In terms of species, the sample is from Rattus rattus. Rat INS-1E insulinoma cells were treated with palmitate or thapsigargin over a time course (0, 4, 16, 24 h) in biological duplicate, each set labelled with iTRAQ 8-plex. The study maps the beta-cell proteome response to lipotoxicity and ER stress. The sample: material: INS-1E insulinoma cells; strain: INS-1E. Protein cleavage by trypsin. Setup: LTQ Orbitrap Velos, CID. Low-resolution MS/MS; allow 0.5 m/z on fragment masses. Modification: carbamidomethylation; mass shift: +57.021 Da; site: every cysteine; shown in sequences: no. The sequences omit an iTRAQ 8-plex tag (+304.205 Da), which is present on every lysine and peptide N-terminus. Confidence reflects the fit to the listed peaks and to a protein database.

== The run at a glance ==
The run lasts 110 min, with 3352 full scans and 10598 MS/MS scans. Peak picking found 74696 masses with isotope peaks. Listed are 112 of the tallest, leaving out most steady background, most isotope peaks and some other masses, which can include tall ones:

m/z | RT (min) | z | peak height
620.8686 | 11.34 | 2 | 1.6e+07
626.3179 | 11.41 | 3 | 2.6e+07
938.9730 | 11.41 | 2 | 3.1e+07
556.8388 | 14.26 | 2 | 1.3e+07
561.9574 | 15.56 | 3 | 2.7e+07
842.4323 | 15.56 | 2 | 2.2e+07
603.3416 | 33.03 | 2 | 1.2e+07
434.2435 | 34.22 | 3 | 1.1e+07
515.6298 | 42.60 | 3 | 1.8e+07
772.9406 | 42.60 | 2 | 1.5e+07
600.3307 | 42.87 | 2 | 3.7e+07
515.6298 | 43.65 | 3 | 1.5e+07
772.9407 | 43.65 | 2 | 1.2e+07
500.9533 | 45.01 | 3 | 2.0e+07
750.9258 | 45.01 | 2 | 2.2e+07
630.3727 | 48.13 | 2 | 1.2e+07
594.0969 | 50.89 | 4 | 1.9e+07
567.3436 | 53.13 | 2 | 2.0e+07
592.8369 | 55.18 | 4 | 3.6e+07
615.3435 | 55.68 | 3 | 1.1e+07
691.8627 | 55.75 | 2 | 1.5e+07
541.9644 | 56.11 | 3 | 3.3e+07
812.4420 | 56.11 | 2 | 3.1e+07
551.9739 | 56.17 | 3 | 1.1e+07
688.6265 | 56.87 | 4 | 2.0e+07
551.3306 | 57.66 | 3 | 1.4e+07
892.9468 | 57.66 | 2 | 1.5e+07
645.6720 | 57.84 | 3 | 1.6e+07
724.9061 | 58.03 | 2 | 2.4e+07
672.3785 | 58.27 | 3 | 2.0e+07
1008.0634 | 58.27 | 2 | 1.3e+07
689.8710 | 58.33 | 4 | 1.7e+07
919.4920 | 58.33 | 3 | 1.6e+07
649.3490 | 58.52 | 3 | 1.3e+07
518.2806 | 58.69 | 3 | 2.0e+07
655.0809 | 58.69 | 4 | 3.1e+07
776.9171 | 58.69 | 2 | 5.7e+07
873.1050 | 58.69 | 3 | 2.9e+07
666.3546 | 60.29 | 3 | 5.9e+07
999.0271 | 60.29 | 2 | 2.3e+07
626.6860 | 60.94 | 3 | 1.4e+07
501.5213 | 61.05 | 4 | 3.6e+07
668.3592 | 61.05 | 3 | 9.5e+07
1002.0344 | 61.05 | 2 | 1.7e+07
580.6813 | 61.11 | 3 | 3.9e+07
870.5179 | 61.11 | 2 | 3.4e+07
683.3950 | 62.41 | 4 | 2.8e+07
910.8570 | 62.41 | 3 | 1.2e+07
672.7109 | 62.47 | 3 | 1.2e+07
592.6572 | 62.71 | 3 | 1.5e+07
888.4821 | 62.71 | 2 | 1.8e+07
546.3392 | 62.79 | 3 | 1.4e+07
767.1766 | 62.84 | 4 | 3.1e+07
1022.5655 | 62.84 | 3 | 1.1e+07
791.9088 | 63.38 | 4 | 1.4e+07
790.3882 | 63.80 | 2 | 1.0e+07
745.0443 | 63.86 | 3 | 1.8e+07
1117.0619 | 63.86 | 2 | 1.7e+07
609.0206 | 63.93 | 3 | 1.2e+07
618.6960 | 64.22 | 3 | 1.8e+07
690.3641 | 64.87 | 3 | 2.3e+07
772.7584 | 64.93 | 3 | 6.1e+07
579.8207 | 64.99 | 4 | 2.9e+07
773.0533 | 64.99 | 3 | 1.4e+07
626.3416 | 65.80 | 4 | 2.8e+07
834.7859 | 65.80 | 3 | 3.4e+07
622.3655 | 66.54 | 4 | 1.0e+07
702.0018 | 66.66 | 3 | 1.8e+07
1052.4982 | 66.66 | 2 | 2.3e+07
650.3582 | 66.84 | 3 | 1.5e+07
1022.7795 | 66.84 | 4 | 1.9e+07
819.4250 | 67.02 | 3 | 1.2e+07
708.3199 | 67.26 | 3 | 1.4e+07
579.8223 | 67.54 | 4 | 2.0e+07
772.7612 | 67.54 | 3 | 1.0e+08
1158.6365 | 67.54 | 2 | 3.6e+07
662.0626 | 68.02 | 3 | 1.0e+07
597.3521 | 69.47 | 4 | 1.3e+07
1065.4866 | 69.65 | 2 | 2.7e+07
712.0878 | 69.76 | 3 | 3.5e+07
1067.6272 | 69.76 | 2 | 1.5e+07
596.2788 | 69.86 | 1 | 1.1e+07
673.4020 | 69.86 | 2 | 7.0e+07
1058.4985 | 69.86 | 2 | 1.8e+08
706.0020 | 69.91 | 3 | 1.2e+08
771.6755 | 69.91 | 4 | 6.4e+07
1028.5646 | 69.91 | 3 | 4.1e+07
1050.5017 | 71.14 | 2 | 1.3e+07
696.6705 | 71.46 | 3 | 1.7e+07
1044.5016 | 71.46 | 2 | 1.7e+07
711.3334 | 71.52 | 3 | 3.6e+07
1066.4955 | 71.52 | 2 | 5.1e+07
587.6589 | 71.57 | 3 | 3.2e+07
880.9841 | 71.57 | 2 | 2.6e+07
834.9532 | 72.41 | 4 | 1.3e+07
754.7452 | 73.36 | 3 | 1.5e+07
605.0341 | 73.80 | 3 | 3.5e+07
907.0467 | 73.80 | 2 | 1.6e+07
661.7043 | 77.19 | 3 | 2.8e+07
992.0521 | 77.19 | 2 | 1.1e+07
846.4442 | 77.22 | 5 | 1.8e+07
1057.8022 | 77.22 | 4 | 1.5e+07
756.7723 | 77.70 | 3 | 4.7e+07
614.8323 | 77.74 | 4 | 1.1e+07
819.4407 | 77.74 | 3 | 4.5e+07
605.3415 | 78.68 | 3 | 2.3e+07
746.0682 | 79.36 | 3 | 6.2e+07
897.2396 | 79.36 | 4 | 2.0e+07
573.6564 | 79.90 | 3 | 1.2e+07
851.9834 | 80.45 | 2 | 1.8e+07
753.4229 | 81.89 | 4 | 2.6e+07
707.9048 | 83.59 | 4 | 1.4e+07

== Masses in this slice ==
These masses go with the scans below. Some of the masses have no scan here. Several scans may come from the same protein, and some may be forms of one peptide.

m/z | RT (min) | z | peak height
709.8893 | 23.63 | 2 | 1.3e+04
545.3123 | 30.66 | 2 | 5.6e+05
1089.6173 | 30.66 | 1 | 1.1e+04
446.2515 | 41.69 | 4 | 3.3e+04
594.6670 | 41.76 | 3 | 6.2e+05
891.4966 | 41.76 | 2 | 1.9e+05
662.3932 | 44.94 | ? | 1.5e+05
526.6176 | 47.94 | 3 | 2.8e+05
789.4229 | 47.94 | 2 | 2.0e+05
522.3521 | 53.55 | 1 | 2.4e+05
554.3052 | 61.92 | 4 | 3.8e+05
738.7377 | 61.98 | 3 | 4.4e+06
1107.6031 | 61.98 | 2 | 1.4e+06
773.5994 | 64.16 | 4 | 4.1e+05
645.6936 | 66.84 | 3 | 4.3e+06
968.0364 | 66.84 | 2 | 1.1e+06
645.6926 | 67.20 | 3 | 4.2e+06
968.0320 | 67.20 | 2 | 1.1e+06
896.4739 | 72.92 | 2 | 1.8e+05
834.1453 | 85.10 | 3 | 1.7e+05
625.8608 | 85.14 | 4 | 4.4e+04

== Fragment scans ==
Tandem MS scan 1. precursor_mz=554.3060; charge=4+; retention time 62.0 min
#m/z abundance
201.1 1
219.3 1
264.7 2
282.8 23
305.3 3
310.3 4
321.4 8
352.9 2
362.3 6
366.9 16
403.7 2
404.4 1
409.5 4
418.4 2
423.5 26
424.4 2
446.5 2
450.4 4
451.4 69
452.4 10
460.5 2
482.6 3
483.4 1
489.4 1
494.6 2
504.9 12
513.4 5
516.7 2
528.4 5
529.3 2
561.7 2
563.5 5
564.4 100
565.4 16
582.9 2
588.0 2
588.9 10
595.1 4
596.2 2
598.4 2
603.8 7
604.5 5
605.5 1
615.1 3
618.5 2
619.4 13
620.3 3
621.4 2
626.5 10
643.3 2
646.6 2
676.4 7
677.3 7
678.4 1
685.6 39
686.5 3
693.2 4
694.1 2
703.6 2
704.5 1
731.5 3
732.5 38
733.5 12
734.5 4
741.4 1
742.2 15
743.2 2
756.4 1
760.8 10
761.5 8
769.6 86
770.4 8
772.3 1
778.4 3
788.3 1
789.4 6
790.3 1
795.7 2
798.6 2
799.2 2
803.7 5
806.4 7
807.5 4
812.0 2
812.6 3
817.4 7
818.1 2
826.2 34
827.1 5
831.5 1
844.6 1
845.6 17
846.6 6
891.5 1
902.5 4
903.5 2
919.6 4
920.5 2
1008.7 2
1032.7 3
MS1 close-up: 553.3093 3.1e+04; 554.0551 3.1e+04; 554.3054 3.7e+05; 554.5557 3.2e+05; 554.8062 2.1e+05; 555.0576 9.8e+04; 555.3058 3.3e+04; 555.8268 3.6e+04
ID: GPCIIYNEDNGIIK
Assignment confidence: almost certain
Lower-ranked matches: nothing close
Protein: Large ribosomal subunit protein uL4 (Rpl4, P50878, Rattus norvegicus)
Fragment ions: 564.4 (y2), 769.6 (b11²⁺), 451.4 (y1), 685.6 (y9²⁺), 732.5 (b4), 826.2 (b12²⁺), 423.5 (b5²⁺), 282.8 (y2²⁺), 845.6 (b5), 366.9 (b4²⁺), 565.4 (y2 iso1), 742.2 (y10²⁺), 619.4 (b3), 504.9 (b6²⁺), 733.5 (b4 iso1), 452.4 (y1 iso1), 626.5 (b8²⁺), 362.3 (b1), 846.6 (b5 iso1), 620.3 (b3 iso1), 798.6 (y11²⁺), 1008.7 (b6)

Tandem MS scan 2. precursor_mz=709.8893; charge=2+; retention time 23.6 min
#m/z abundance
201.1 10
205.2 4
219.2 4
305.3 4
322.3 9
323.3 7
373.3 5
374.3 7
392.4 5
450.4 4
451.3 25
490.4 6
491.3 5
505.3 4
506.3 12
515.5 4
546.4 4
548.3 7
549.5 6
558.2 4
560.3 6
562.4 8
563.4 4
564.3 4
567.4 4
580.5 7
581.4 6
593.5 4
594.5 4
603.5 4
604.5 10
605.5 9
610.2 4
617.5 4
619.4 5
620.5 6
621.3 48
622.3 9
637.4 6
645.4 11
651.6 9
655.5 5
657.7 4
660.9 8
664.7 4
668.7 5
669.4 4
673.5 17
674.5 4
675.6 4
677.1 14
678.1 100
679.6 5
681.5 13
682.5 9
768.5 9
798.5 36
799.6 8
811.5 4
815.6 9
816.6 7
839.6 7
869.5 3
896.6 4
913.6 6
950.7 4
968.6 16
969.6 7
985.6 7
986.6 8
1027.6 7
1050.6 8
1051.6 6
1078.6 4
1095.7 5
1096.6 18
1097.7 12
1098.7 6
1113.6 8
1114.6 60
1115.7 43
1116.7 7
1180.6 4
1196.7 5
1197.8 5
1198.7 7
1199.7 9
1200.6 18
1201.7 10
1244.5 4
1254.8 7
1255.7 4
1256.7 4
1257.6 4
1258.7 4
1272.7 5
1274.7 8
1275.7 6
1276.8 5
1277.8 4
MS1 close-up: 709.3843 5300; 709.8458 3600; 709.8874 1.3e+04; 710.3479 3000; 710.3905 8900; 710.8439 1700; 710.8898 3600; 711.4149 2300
ID: SNDFAEK
Assignment confidence: almost certain
Lower-ranked matches: nothing close
Protein: Lysocardiolipin acyltransferase 1 (Lclat1, A0ABK0LNG8, Rattus norvegicus)
Fragment ions: 621.3 (b3), 798.5 (y4), 451.3 (y1), 968.6 (b6), 506.3 (b2), 604.5 (b3-NH3), 651.6 (y3), 622.3 (b3 iso1), 768.5 (b4), 799.6 (y4 iso1), 562.4 (y2-H2O), 969.6 (b6 iso1), 580.5 (y2), 1027.6 (y6), 913.6 (y5), 392.4 (b1), 811.5 (a5)

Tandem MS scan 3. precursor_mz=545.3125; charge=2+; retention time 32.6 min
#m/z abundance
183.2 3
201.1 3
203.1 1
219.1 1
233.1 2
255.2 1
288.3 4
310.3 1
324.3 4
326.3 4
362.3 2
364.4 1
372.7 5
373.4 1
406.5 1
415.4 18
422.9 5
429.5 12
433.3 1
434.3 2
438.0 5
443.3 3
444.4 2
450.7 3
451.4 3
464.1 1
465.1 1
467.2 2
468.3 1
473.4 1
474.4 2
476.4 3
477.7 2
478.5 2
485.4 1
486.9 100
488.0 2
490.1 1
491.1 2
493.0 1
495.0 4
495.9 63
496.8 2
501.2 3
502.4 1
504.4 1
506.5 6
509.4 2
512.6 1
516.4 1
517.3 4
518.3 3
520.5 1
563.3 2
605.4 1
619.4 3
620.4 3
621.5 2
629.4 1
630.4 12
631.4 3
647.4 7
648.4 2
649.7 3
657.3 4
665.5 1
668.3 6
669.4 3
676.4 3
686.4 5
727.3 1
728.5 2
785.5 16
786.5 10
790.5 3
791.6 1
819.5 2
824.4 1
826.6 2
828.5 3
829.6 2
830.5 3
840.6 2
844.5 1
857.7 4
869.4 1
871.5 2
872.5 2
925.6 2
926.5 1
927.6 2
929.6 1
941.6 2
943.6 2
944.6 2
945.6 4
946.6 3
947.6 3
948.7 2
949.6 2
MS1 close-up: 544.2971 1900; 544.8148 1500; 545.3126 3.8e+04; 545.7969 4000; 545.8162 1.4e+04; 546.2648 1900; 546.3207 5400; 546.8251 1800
ID: GREPIDV
Assignment confidence: highly likely
Lower-ranked matches: nothing close
Protein: Ragulator complex protein LAMTOR4 (Lamtor4, D4AD29, Rattus norvegicus)
Fragment ions: 486.9 (b6²⁺), 429.5 (b5²⁺), 630.4 (b3-NH3), 647.4 (b3), 857.7 (b5), 501.2 (b2-NH3), 443.3 (y4), 631.4 (b3-NH3 iso1), 619.4 (a3), 648.4 (b3 iso1), 840.6 (b5-NH3), 502.4 (b2-NH3 iso1)

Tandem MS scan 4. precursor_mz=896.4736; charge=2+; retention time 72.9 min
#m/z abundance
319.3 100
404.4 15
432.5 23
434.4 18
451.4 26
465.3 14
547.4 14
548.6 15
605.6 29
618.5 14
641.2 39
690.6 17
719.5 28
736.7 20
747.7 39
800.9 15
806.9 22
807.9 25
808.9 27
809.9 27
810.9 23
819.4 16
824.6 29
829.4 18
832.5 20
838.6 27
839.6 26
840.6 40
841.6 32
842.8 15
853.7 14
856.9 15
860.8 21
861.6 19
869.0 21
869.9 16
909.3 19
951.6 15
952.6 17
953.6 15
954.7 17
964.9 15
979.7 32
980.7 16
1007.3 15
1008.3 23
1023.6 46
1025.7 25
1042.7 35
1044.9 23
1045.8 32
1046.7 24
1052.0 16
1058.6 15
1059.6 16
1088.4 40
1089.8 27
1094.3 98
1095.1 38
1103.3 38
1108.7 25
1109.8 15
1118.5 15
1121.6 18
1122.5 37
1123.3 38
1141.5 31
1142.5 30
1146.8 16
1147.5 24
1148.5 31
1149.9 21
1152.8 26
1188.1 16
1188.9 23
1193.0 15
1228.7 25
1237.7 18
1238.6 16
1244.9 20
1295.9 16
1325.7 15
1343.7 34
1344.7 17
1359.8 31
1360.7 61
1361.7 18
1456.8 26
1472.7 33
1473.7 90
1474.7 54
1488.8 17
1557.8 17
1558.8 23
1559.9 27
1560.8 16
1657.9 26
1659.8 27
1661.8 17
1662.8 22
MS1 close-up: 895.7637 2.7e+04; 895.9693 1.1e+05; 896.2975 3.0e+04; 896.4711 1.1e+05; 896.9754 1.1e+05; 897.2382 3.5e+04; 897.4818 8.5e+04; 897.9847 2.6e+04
ID: none found

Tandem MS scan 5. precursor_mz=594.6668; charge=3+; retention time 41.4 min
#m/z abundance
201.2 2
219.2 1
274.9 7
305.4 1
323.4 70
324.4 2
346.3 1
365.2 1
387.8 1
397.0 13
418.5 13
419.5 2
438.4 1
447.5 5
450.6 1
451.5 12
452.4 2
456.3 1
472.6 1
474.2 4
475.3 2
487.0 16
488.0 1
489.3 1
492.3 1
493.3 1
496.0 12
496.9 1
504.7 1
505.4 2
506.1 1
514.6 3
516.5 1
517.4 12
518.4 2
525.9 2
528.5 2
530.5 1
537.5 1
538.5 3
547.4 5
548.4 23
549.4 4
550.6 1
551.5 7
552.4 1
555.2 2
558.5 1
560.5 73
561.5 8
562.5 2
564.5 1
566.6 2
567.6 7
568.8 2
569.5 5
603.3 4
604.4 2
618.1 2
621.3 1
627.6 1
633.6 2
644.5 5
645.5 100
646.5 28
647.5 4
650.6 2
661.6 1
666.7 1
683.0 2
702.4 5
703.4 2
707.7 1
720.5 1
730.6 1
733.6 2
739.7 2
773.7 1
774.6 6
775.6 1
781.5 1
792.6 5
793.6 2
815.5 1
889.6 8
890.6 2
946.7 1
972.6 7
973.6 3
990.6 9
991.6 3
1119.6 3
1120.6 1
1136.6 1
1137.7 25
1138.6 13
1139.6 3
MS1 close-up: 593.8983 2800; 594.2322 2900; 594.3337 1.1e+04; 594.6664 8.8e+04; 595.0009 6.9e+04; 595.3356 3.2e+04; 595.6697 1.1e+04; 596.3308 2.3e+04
ID: IVEQDTM(ox)PPK
Assignment confidence: almost certain
Lower-ranked matches: nothing close
Protein: RNA helicase (Ddx3x, D4ADE8, Rattus norvegicus)
Fragment ions: 645.5 (y3), 560.5 (b7-H2O²⁺), 323.4 (y3²⁺), 1137.7 (b7), 548.4 (y2), 487.0 (b6-H2O²⁺), 1138.6 (b7 iso1), 397.0 (y4²⁺), 418.5 (b1), 451.5 (y1), 496.0 (b6²⁺ or y6-H2O²⁺), 517.4 (b2), 990.6 (b6), 889.6 (b5), 274.9 (y2²⁺), 972.6 (b6-H2O), 792.6 (y4), 447.5 (y5²⁺), 549.4 (y2 iso1), 633.6 (y8²⁺), 518.4 (b2 iso1), 890.6 (b5 iso1), 452.4 (y1 iso1), 419.5 (b1 iso1), 793.6 (y4 iso1)

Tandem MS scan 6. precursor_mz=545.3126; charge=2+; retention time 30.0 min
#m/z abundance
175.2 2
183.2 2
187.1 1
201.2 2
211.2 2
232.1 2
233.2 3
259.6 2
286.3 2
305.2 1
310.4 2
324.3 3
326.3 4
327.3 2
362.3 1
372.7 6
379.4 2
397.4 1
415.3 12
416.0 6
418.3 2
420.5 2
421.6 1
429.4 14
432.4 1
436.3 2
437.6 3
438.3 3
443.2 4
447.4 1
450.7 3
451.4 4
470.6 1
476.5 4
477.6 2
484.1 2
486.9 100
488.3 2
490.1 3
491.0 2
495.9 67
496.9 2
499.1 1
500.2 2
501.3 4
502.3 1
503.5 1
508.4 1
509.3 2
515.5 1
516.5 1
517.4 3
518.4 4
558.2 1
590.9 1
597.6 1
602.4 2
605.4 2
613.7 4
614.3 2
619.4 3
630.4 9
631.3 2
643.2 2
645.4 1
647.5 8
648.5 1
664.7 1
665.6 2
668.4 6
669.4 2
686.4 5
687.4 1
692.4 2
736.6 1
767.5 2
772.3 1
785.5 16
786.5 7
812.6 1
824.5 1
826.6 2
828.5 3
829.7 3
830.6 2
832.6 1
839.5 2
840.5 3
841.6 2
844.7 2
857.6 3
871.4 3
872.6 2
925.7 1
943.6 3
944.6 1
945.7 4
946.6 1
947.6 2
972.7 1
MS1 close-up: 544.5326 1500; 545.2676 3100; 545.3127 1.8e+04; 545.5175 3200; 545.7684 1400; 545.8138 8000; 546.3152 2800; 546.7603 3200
Same precursor as scan 3, but 3 min earlier. Recurring here: that scan's b3, b5, b5²⁺, b6²⁺ and y4.
ID: GREPIDV
Assignment confidence: highly likely
Lower-ranked matches: nothing close
Protein: Ragulator complex protein LAMTOR4 (Lamtor4, D4AD29, Rattus norvegicus)
Fragment ions: 486.9 (b6²⁺), 429.4 (b5²⁺), 630.4 (b3-NH3), 647.5 (b3), 501.3 (b2-NH3), 443.2 (y4), 518.4 (b2), 857.6 (b5), 619.4 (a3), 840.5 (b5-NH3), 233.2 (y2), 839.5 (b5-H2O), 631.3 (b3-NH3 iso1), 841.6 (b5-NH3 iso1), 502.3 (b2-NH3 iso1), 648.5 (b3 iso1)

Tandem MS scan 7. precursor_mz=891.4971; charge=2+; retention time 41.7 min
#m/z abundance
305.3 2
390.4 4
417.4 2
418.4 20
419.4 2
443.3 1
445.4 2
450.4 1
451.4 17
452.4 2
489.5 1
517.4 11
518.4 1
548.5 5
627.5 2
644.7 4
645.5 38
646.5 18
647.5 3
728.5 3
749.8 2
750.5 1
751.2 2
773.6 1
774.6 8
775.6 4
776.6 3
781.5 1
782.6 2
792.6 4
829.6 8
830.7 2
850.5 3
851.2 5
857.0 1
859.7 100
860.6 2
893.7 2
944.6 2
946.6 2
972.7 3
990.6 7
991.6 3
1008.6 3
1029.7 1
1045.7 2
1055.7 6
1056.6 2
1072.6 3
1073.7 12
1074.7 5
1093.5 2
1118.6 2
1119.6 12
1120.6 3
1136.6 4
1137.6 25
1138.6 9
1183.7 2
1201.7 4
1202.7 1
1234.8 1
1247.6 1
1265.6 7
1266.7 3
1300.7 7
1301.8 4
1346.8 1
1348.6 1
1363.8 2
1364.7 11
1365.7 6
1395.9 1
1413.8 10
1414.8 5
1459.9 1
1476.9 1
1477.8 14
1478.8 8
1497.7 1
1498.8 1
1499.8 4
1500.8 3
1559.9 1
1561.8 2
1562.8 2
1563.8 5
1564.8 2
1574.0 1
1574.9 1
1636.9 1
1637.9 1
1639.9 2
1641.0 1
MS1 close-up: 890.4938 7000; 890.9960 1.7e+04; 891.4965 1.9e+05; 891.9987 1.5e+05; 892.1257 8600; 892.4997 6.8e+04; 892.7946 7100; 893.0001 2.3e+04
Same neutral mass as scan 5, at another charge and at about the same time. The peaks in common include scan 5's b1, b2, b7, y1, y2, y3 and y4.
ID: IVEQDTM(ox)PPK
Assignment confidence: almost certain
Lower-ranked matches: nothing close
Protein: RNA helicase (Ddx3x, D4ADE8, Rattus norvegicus)
Fragment ions: 645.5 (y3), 1137.6 (b7), 418.4 (b1), 646.5 (b3), 451.4 (y1), 1119.6 (b7-H2O or y7-NH3), 517.4 (b2), 1364.7 (y9), 1138.6 (b7 iso1), 1265.6 (y8), 1365.7 (y9 iso1), 548.5 (y2), 1136.6 (y7), 792.6 (y4), 390.4 (a1), 1266.7 (y8 iso1), 972.7 (b6-H2O), 647.5 (b3 iso1), 1008.6 (y6), 452.4 (y1 iso1), 627.5 (y3-H2O), 419.4 (b1 iso1), 518.4 (b2 iso1)

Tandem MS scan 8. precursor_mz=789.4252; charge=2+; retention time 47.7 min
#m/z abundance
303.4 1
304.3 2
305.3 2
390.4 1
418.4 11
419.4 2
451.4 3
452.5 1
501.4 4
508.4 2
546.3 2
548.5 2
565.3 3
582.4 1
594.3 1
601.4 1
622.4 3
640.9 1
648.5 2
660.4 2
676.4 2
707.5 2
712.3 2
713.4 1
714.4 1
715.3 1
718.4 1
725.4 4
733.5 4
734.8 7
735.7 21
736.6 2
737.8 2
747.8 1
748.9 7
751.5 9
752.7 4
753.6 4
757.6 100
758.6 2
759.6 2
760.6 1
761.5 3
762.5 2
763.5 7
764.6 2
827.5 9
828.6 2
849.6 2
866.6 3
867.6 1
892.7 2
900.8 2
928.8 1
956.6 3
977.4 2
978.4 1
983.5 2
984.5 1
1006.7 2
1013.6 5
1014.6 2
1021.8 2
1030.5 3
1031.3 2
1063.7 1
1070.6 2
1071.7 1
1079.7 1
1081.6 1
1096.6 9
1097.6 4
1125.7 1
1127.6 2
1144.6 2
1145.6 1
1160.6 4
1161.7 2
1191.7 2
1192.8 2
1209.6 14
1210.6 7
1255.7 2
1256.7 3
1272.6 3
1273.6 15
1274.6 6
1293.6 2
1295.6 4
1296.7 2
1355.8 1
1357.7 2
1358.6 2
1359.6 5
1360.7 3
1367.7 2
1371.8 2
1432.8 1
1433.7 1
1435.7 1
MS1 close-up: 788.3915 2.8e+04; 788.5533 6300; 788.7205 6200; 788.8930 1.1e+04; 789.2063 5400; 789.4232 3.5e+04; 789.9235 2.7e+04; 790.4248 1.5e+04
ID: LM(ox)FDENGK
Assignment confidence: highly likely
Lower-ranked matches: nothing close
Protein: Translation initiation factor IF-2, mitochondrial (Mtif2, A0ABZ3NN93, Rattus norvegicus)
Fragment ions: 418.4 (b1), 827.5 (b4), 751.5 (y4), 1013.6 (y6), 733.5 (y4-H2O), 1160.6 (y7), 565.3 (b2), 866.6 (y5), 451.4 (y1), 956.6 (b5), 622.4 (y3), 1014.6 (y6 iso1), 828.6 (b4 iso1), 1127.6 (b7), 1161.7 (y7 iso1), 712.3 (b3), 419.4 (b1 iso1), 867.6 (y5 iso1), 713.4 (b3 iso1)

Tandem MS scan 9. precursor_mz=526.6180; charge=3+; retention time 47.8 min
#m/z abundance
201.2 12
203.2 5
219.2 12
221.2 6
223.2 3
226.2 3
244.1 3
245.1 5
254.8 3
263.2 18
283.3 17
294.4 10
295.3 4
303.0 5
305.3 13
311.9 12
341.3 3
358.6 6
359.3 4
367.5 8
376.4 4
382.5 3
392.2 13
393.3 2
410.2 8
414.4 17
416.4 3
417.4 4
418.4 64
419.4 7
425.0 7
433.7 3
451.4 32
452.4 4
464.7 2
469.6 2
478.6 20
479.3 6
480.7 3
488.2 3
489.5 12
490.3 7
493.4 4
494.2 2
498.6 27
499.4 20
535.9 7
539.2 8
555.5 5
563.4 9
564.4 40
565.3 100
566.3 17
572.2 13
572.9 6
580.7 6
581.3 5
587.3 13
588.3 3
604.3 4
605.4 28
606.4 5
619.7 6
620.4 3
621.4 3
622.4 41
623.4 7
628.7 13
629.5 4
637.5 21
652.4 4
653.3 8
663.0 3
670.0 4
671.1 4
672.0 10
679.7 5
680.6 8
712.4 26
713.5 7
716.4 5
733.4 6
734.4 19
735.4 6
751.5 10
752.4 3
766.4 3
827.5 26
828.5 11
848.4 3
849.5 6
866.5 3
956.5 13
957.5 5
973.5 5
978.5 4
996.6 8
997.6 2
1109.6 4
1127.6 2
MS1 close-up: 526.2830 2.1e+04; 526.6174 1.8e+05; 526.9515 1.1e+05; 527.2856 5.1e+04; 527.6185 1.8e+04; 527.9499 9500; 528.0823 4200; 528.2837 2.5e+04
The same neutral mass as scan 8, in a different charge state and at about the same time. The peaks in common include scan 8's b3, b4, b5, b7, y1, y3, y4 and y5.
ID: LM(ox)FDENGK
Assignment confidence: almost certain
Lower-ranked matches: nothing close
Protein: Translation initiation factor IF-2, mitochondrial (Mtif2, A0ABZ3NN93, Rattus norvegicus)
Fragment ions: 565.3 (b2), 418.4 (b1), 622.4 (y3), 564.4 (b7²⁺), 451.4 (y1), 605.4 (y3-NH3), 712.4 (b3), 827.5 (b4), 478.6 (b5²⁺), 734.4 (y4-NH3), 283.3 (b2²⁺), 566.3 (b2 iso1), 414.4 (b4²⁺), 956.5 (b5), 311.9 (y3²⁺), 828.5 (b4 iso1), 751.5 (y4), 367.5 (y4-H2O²⁺), 713.5 (b3 iso1), 419.4 (b1 iso1), 623.4 (y3 iso1), 735.4 (y4-NH3 iso1), 606.4 (y3-NH3 iso1), 957.5 (b5 iso1), 376.4 (y4²⁺), 452.4 (y1 iso1), 752.4 (y4 iso1), 866.5 (y5), 1127.6 (b7)

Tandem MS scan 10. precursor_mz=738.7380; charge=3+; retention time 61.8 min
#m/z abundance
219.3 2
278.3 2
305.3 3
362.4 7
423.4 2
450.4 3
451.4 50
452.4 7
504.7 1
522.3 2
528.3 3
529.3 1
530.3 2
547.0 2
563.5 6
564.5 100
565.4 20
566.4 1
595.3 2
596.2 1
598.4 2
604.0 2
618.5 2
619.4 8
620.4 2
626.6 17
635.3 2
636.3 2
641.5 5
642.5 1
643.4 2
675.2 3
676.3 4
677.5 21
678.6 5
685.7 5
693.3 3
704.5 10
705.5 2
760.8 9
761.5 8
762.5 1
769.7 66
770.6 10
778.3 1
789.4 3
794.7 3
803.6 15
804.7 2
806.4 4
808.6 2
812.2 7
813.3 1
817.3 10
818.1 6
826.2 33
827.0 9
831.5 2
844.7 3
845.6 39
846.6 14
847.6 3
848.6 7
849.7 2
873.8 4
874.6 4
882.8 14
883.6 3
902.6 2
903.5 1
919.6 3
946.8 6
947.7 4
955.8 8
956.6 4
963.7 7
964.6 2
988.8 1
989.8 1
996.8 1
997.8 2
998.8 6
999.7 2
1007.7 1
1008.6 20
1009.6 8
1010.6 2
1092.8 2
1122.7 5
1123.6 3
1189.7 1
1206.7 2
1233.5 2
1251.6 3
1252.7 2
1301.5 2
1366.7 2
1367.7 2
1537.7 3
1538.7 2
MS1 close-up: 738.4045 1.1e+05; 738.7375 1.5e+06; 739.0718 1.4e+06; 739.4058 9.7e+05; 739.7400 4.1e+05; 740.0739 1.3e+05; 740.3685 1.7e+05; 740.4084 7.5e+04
Same neutral mass as scan 1, in a different charge state and at about the same time. Shared peaks include scan 1's b5, b6, b8²⁺, b11²⁺, b12²⁺, y1, y2 and y9²⁺.
ID: GPCIIYNEDNGIIK
Assignment confidence: almost certain
Lower-ranked matches: nothing close
Protein: Large ribosomal subunit protein uL4 (Rpl4, P50878, Rattus norvegicus)
Fragment ions: 564.5 (y2), 769.7 (b11²⁺), 451.4 (y1), 845.6 (b5), 826.2 (b12²⁺), 677.5 (y3), 1008.6 (b6), 565.4 (y2 iso1), 626.6 (b8²⁺), 846.6 (b5 iso1), 882.8 (b13²⁺), 817.3 (b12-H2O²⁺), 704.5 (a4), 760.8 (b11-H2O²⁺ or b11-NH3²⁺), 619.4 (b3), 1009.6 (b6 iso1), 362.4 (b1), 963.7 (y6), 848.6 (y5), 452.4 (y1 iso1), 1122.7 (b7), 678.6 (y3 iso1), 685.7 (y9²⁺), 1251.6 (b8), 1537.7 (b11), 1123.6 (b7 iso1), 547.0 (y7²⁺), 604.0 (y8²⁺), 964.6 (y6 iso1), 1366.7 (b9), 1206.7 (y8), 1252.7 (b8 iso1), 620.4 (b3 iso1), 1538.7 (b11 iso1), 849.7 (y5 iso1), 1367.7 (b9 iso1)

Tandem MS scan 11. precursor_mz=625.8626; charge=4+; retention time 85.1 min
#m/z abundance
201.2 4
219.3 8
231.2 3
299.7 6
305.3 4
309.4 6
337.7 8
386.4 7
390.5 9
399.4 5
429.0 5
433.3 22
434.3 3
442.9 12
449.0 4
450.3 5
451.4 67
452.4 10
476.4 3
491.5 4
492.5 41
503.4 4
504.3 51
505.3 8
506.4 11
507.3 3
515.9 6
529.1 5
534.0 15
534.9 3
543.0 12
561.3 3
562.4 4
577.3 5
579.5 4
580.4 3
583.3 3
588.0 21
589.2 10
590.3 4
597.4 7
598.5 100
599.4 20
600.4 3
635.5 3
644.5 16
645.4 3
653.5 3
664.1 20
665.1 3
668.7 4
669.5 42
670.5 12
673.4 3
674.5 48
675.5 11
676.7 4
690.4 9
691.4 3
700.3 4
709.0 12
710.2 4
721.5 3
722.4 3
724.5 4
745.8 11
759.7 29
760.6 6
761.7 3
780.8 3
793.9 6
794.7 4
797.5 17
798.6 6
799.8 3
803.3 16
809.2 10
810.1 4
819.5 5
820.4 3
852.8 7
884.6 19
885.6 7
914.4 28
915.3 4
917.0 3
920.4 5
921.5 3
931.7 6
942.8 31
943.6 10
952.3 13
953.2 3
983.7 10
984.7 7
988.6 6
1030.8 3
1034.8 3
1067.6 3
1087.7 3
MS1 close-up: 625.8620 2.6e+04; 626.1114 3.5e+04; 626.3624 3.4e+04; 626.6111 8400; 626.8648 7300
ID: QALGPLVTELYDVQAFK
Assignment confidence: almost certain
Lower-ranked matches: nothing close
Protein: Uridine 5'-monophosphate synthase (Umps, A0ABK0M2N2, Rattus norvegicus)
Fragment ions: 598.5 (y2), 451.4 (y1), 504.3 (b2), 674.5 (b4), 669.5 (y3), 492.5 (b7²⁺), 942.8 (y14²⁺), 759.7 (y10²⁺), 914.4 (y13²⁺), 433.3 (b1), 588.0 (y7²⁺), 664.1 (b10²⁺), 884.6 (b6), 797.5 (y4), 644.5 (y8²⁺), 803.3 (b12²⁺), 534.0 (b8-H2O²⁺), 952.3 (b15²⁺), 442.9 (b6²⁺), 543.0 (b8²⁺), 670.5 (y3 iso1), 709.0 (y9²⁺), 675.5 (b4 iso1), 745.8 (b11²⁺), 506.4 (y6²⁺), 809.2 (y11²⁺), 983.7 (b7), 452.4 (y1 iso1), 505.3 (b2 iso1), 885.6 (b6 iso1), 984.7 (b7 iso1), 798.6 (y4 iso1)

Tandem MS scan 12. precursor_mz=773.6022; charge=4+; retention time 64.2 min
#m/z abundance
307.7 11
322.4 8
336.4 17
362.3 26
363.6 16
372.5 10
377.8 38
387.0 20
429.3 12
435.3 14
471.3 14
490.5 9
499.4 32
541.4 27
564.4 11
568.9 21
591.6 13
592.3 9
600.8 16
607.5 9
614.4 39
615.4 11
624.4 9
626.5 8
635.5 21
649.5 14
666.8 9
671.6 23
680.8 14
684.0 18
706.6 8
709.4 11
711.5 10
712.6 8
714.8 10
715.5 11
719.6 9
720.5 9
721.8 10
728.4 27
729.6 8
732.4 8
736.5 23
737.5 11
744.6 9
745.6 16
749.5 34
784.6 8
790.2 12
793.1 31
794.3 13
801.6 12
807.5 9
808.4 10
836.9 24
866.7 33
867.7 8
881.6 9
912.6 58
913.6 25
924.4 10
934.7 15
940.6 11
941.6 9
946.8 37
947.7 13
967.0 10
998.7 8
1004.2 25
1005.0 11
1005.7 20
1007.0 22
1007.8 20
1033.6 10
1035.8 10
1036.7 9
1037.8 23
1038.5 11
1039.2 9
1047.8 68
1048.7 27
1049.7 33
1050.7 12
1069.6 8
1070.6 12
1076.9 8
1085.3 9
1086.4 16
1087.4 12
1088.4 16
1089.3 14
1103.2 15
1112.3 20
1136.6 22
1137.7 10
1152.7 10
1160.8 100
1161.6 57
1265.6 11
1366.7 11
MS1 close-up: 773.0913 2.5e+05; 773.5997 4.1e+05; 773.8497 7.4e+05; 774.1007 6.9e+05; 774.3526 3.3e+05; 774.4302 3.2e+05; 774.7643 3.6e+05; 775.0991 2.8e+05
ID: GHDGTPESDCFAFTESHYNAELFR
Assignment confidence: almost certain
Lower-ranked matches: nothing close
Protein: RAB GTPase activating protein 1 (Rabgap1, D3ZX42, Rattus norvegicus)
Fragment ions: 1160.8 (y19²⁺), 1047.8 (y17²⁺), 912.6 (y7), 614.4 (b3), 946.8 (y15²⁺), 749.5 (y6), 1049.7 (y8), 866.7 (y14²⁺), 499.4 (b2), 793.1 (y13²⁺), 362.3 (b1), 1004.2 (y16²⁺), 913.6 (y7 iso1), 1136.6 (y9), 635.5 (y5), 387.0 (b5²⁺), 1112.3 (y18²⁺), 336.4 (b4²⁺), 600.8 (b9²⁺), 435.3 (y3 or b6²⁺), 790.2 (b12²⁺), 1050.7 (y8 iso1), 307.7 (b3²⁺), 615.4 (b3 iso1), 1366.7 (y11), 564.4 (y4), 1265.6 (y10), 1137.7 (y9 iso1), 322.4 (y2), 732.4 (y6-NH3)

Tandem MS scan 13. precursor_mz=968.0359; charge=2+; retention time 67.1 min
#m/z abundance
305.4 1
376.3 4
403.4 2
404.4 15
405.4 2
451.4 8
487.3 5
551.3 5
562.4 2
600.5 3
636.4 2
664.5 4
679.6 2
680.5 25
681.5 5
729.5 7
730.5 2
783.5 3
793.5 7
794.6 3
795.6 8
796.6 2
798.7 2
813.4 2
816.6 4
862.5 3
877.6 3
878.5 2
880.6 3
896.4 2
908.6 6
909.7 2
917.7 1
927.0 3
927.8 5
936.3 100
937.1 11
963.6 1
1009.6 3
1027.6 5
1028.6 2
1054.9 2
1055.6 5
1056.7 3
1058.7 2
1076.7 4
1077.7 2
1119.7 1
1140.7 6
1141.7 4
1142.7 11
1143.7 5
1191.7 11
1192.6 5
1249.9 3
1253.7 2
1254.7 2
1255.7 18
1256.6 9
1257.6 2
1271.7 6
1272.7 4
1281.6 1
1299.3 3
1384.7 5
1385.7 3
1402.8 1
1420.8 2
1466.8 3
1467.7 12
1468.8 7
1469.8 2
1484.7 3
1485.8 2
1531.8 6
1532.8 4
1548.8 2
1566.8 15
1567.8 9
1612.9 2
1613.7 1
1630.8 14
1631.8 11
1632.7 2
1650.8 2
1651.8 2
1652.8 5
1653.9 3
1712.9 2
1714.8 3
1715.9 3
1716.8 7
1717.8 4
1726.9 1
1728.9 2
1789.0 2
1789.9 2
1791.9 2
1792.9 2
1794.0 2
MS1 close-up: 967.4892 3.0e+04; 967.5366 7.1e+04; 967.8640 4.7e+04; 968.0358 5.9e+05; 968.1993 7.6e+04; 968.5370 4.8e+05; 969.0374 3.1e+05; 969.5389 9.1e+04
ID: VM(ox)LESFIDTQK
Assignment confidence: almost certain
Lower-ranked matches: nothing close
Protein: DNA replication licensing factor MCM2 (Mcm2, D3ZP96, Rattus norvegicus)
Fragment ions: 680.5 (y3), 1255.7 (b8), 404.4 (b1), 1467.7 (b10-NH3), 1142.7 (y7), 1256.6 (b8 iso1), 795.6 (y4), 451.4 (y1), 793.5 (b4), 1468.8 (b10-NH3 iso1), 1140.7 (b7), 908.6 (y5), 1271.7 (y8), 1531.8 (y10), 681.5 (y3 iso1), 1027.6 (b6), 1143.7 (y7 iso1), 1384.7 (y9), 1055.6 (y6), 551.3 (b2), 376.3 (a1), 1272.7 (y8 iso1), 1141.7 (b7 iso1), 1532.8 (y10 iso1), 664.5 (b3), 880.6 (b5), 1009.6 (b6-H2O), 1385.7 (y9 iso1), 794.6 (b4 iso1), 1484.7 (b10), 1056.7 (y6 iso1), 1466.8 (b10-H2O), 862.5 (b5-H2O), 796.6 (y4 iso1), 1485.8 (b10 iso1), 909.7 (y5 iso1), 1028.6 (b6 iso1), 405.4 (b1 iso1)

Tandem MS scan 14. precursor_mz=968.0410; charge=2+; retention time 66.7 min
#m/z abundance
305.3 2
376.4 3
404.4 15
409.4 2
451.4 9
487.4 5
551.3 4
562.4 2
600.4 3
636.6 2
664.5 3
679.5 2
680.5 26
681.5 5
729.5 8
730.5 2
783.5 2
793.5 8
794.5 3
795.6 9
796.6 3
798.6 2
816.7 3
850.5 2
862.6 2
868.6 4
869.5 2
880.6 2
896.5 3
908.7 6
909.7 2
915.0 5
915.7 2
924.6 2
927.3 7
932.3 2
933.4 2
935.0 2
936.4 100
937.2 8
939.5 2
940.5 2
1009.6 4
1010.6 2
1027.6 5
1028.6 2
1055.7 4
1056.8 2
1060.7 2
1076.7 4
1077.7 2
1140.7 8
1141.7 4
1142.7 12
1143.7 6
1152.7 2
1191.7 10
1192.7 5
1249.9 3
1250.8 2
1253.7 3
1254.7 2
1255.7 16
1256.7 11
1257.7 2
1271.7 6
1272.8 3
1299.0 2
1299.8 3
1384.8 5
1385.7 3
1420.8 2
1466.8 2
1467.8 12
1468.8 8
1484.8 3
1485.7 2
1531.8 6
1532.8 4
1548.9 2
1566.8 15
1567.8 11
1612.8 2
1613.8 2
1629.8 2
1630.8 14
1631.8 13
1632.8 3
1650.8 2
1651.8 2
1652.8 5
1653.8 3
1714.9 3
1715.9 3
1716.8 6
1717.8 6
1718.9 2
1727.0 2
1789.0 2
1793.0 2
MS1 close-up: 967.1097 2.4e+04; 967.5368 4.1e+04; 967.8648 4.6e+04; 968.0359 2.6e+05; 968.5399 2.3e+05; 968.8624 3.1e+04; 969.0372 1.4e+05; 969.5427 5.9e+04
Same precursor as scan 13 and at about the same time. Shared peaks include scan 13's y3, y4, y5, y6, y7, y8, y9 and y10.
ID: VM(ox)LESFIDTQK
Assignment confidence: almost certain
Lower-ranked matches: nothing close
Protein: DNA replication licensing factor MCM2 (Mcm2, D3ZP96, Rattus norvegicus)
Fragment ions: 680.5 (y3), 1255.7 (b8), 404.4 (b1), 1467.8 (b10-NH3), 1142.7 (y7), 1256.7 (b8 iso1), 795.6 (y4), 451.4 (y1), 1468.8 (b10-NH3 iso1), 793.5 (b4), 1140.7 (b7), 1531.8 (y10), 908.7 (y5), 1271.7 (y8), 1143.7 (y7 iso1), 681.5 (y3 iso1), 1027.6 (b6), 1384.8 (y9), 1055.7 (y6), 551.3 (b2), 1532.8 (y10 iso1), 1141.7 (b7 iso1), 1009.6 (b6-H2O), 1484.8 (b10), 794.5 (b4 iso1), 1272.8 (y8 iso1), 1385.7 (y9 iso1), 796.6 (y4 iso1), 664.5 (b3), 376.4 (a1), 1253.7 (y8-H2O), 909.7 (y5 iso1), 880.6 (b5), 862.6 (b5-H2O), 562.4 (y2-NH3), 1056.8 (y6 iso1), 1028.6 (b6 iso1), 1466.8 (b10-H2O), 1485.7 (b10 iso1), 1010.6 (b6-H2O iso1)

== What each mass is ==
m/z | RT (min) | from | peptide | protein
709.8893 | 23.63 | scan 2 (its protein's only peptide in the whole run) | SNDFAEK | Lclat1 (rests on one peptide)
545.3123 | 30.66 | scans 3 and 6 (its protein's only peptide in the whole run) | GREPIDV | Lamtor4 (rests on one peptide)
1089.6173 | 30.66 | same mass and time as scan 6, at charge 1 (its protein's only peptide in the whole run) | GREPIDV | Lamtor4 (rests on one peptide)
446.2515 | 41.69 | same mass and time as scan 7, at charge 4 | IVEQDTM(ox)PPK | Ddx3x
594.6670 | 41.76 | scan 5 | IVEQDTM(ox)PPK | Ddx3x
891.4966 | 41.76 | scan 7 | IVEQDTM(ox)PPK | Ddx3x
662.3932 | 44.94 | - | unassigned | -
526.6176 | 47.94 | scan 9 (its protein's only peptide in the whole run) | LM(ox)FDENGK | Mtif2 (rests on one peptide)
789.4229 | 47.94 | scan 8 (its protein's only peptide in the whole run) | LM(ox)FDENGK | Mtif2 (rests on one peptide)
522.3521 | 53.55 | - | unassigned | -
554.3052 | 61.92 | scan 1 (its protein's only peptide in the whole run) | GPCIIYNEDNGIIK | Rpl4 (rests on one peptide)
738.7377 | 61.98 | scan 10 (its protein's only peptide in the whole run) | GPCIIYNEDNGIIK | Rpl4 (rests on one peptide)
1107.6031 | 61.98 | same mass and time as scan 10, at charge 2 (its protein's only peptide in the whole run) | GPCIIYNEDNGIIK | Rpl4 (rests on one peptide)
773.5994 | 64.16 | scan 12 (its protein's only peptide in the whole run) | GHDGTPESDCFAFTESHYNAELFR | Rabgap1 (rests on one peptide)
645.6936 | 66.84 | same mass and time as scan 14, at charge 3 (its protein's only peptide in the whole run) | VM(ox)LESFIDTQK | Mcm2 (rests on one peptide)
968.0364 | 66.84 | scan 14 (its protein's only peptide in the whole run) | VM(ox)LESFIDTQK | Mcm2 (rests on one peptide)
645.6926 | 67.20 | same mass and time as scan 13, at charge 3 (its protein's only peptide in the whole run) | VM(ox)LESFIDTQK | Mcm2 (rests on one peptide)
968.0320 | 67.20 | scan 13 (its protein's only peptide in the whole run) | VM(ox)LESFIDTQK | Mcm2 (rests on one peptide)
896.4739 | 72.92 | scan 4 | unassigned | -
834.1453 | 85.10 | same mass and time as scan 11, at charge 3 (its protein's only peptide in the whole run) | QALGPLVTELYDVQAFK | Umps (rests on one peptide)
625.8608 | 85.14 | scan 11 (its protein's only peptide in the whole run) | QALGPLVTELYDVQAFK | Umps (rests on one peptide)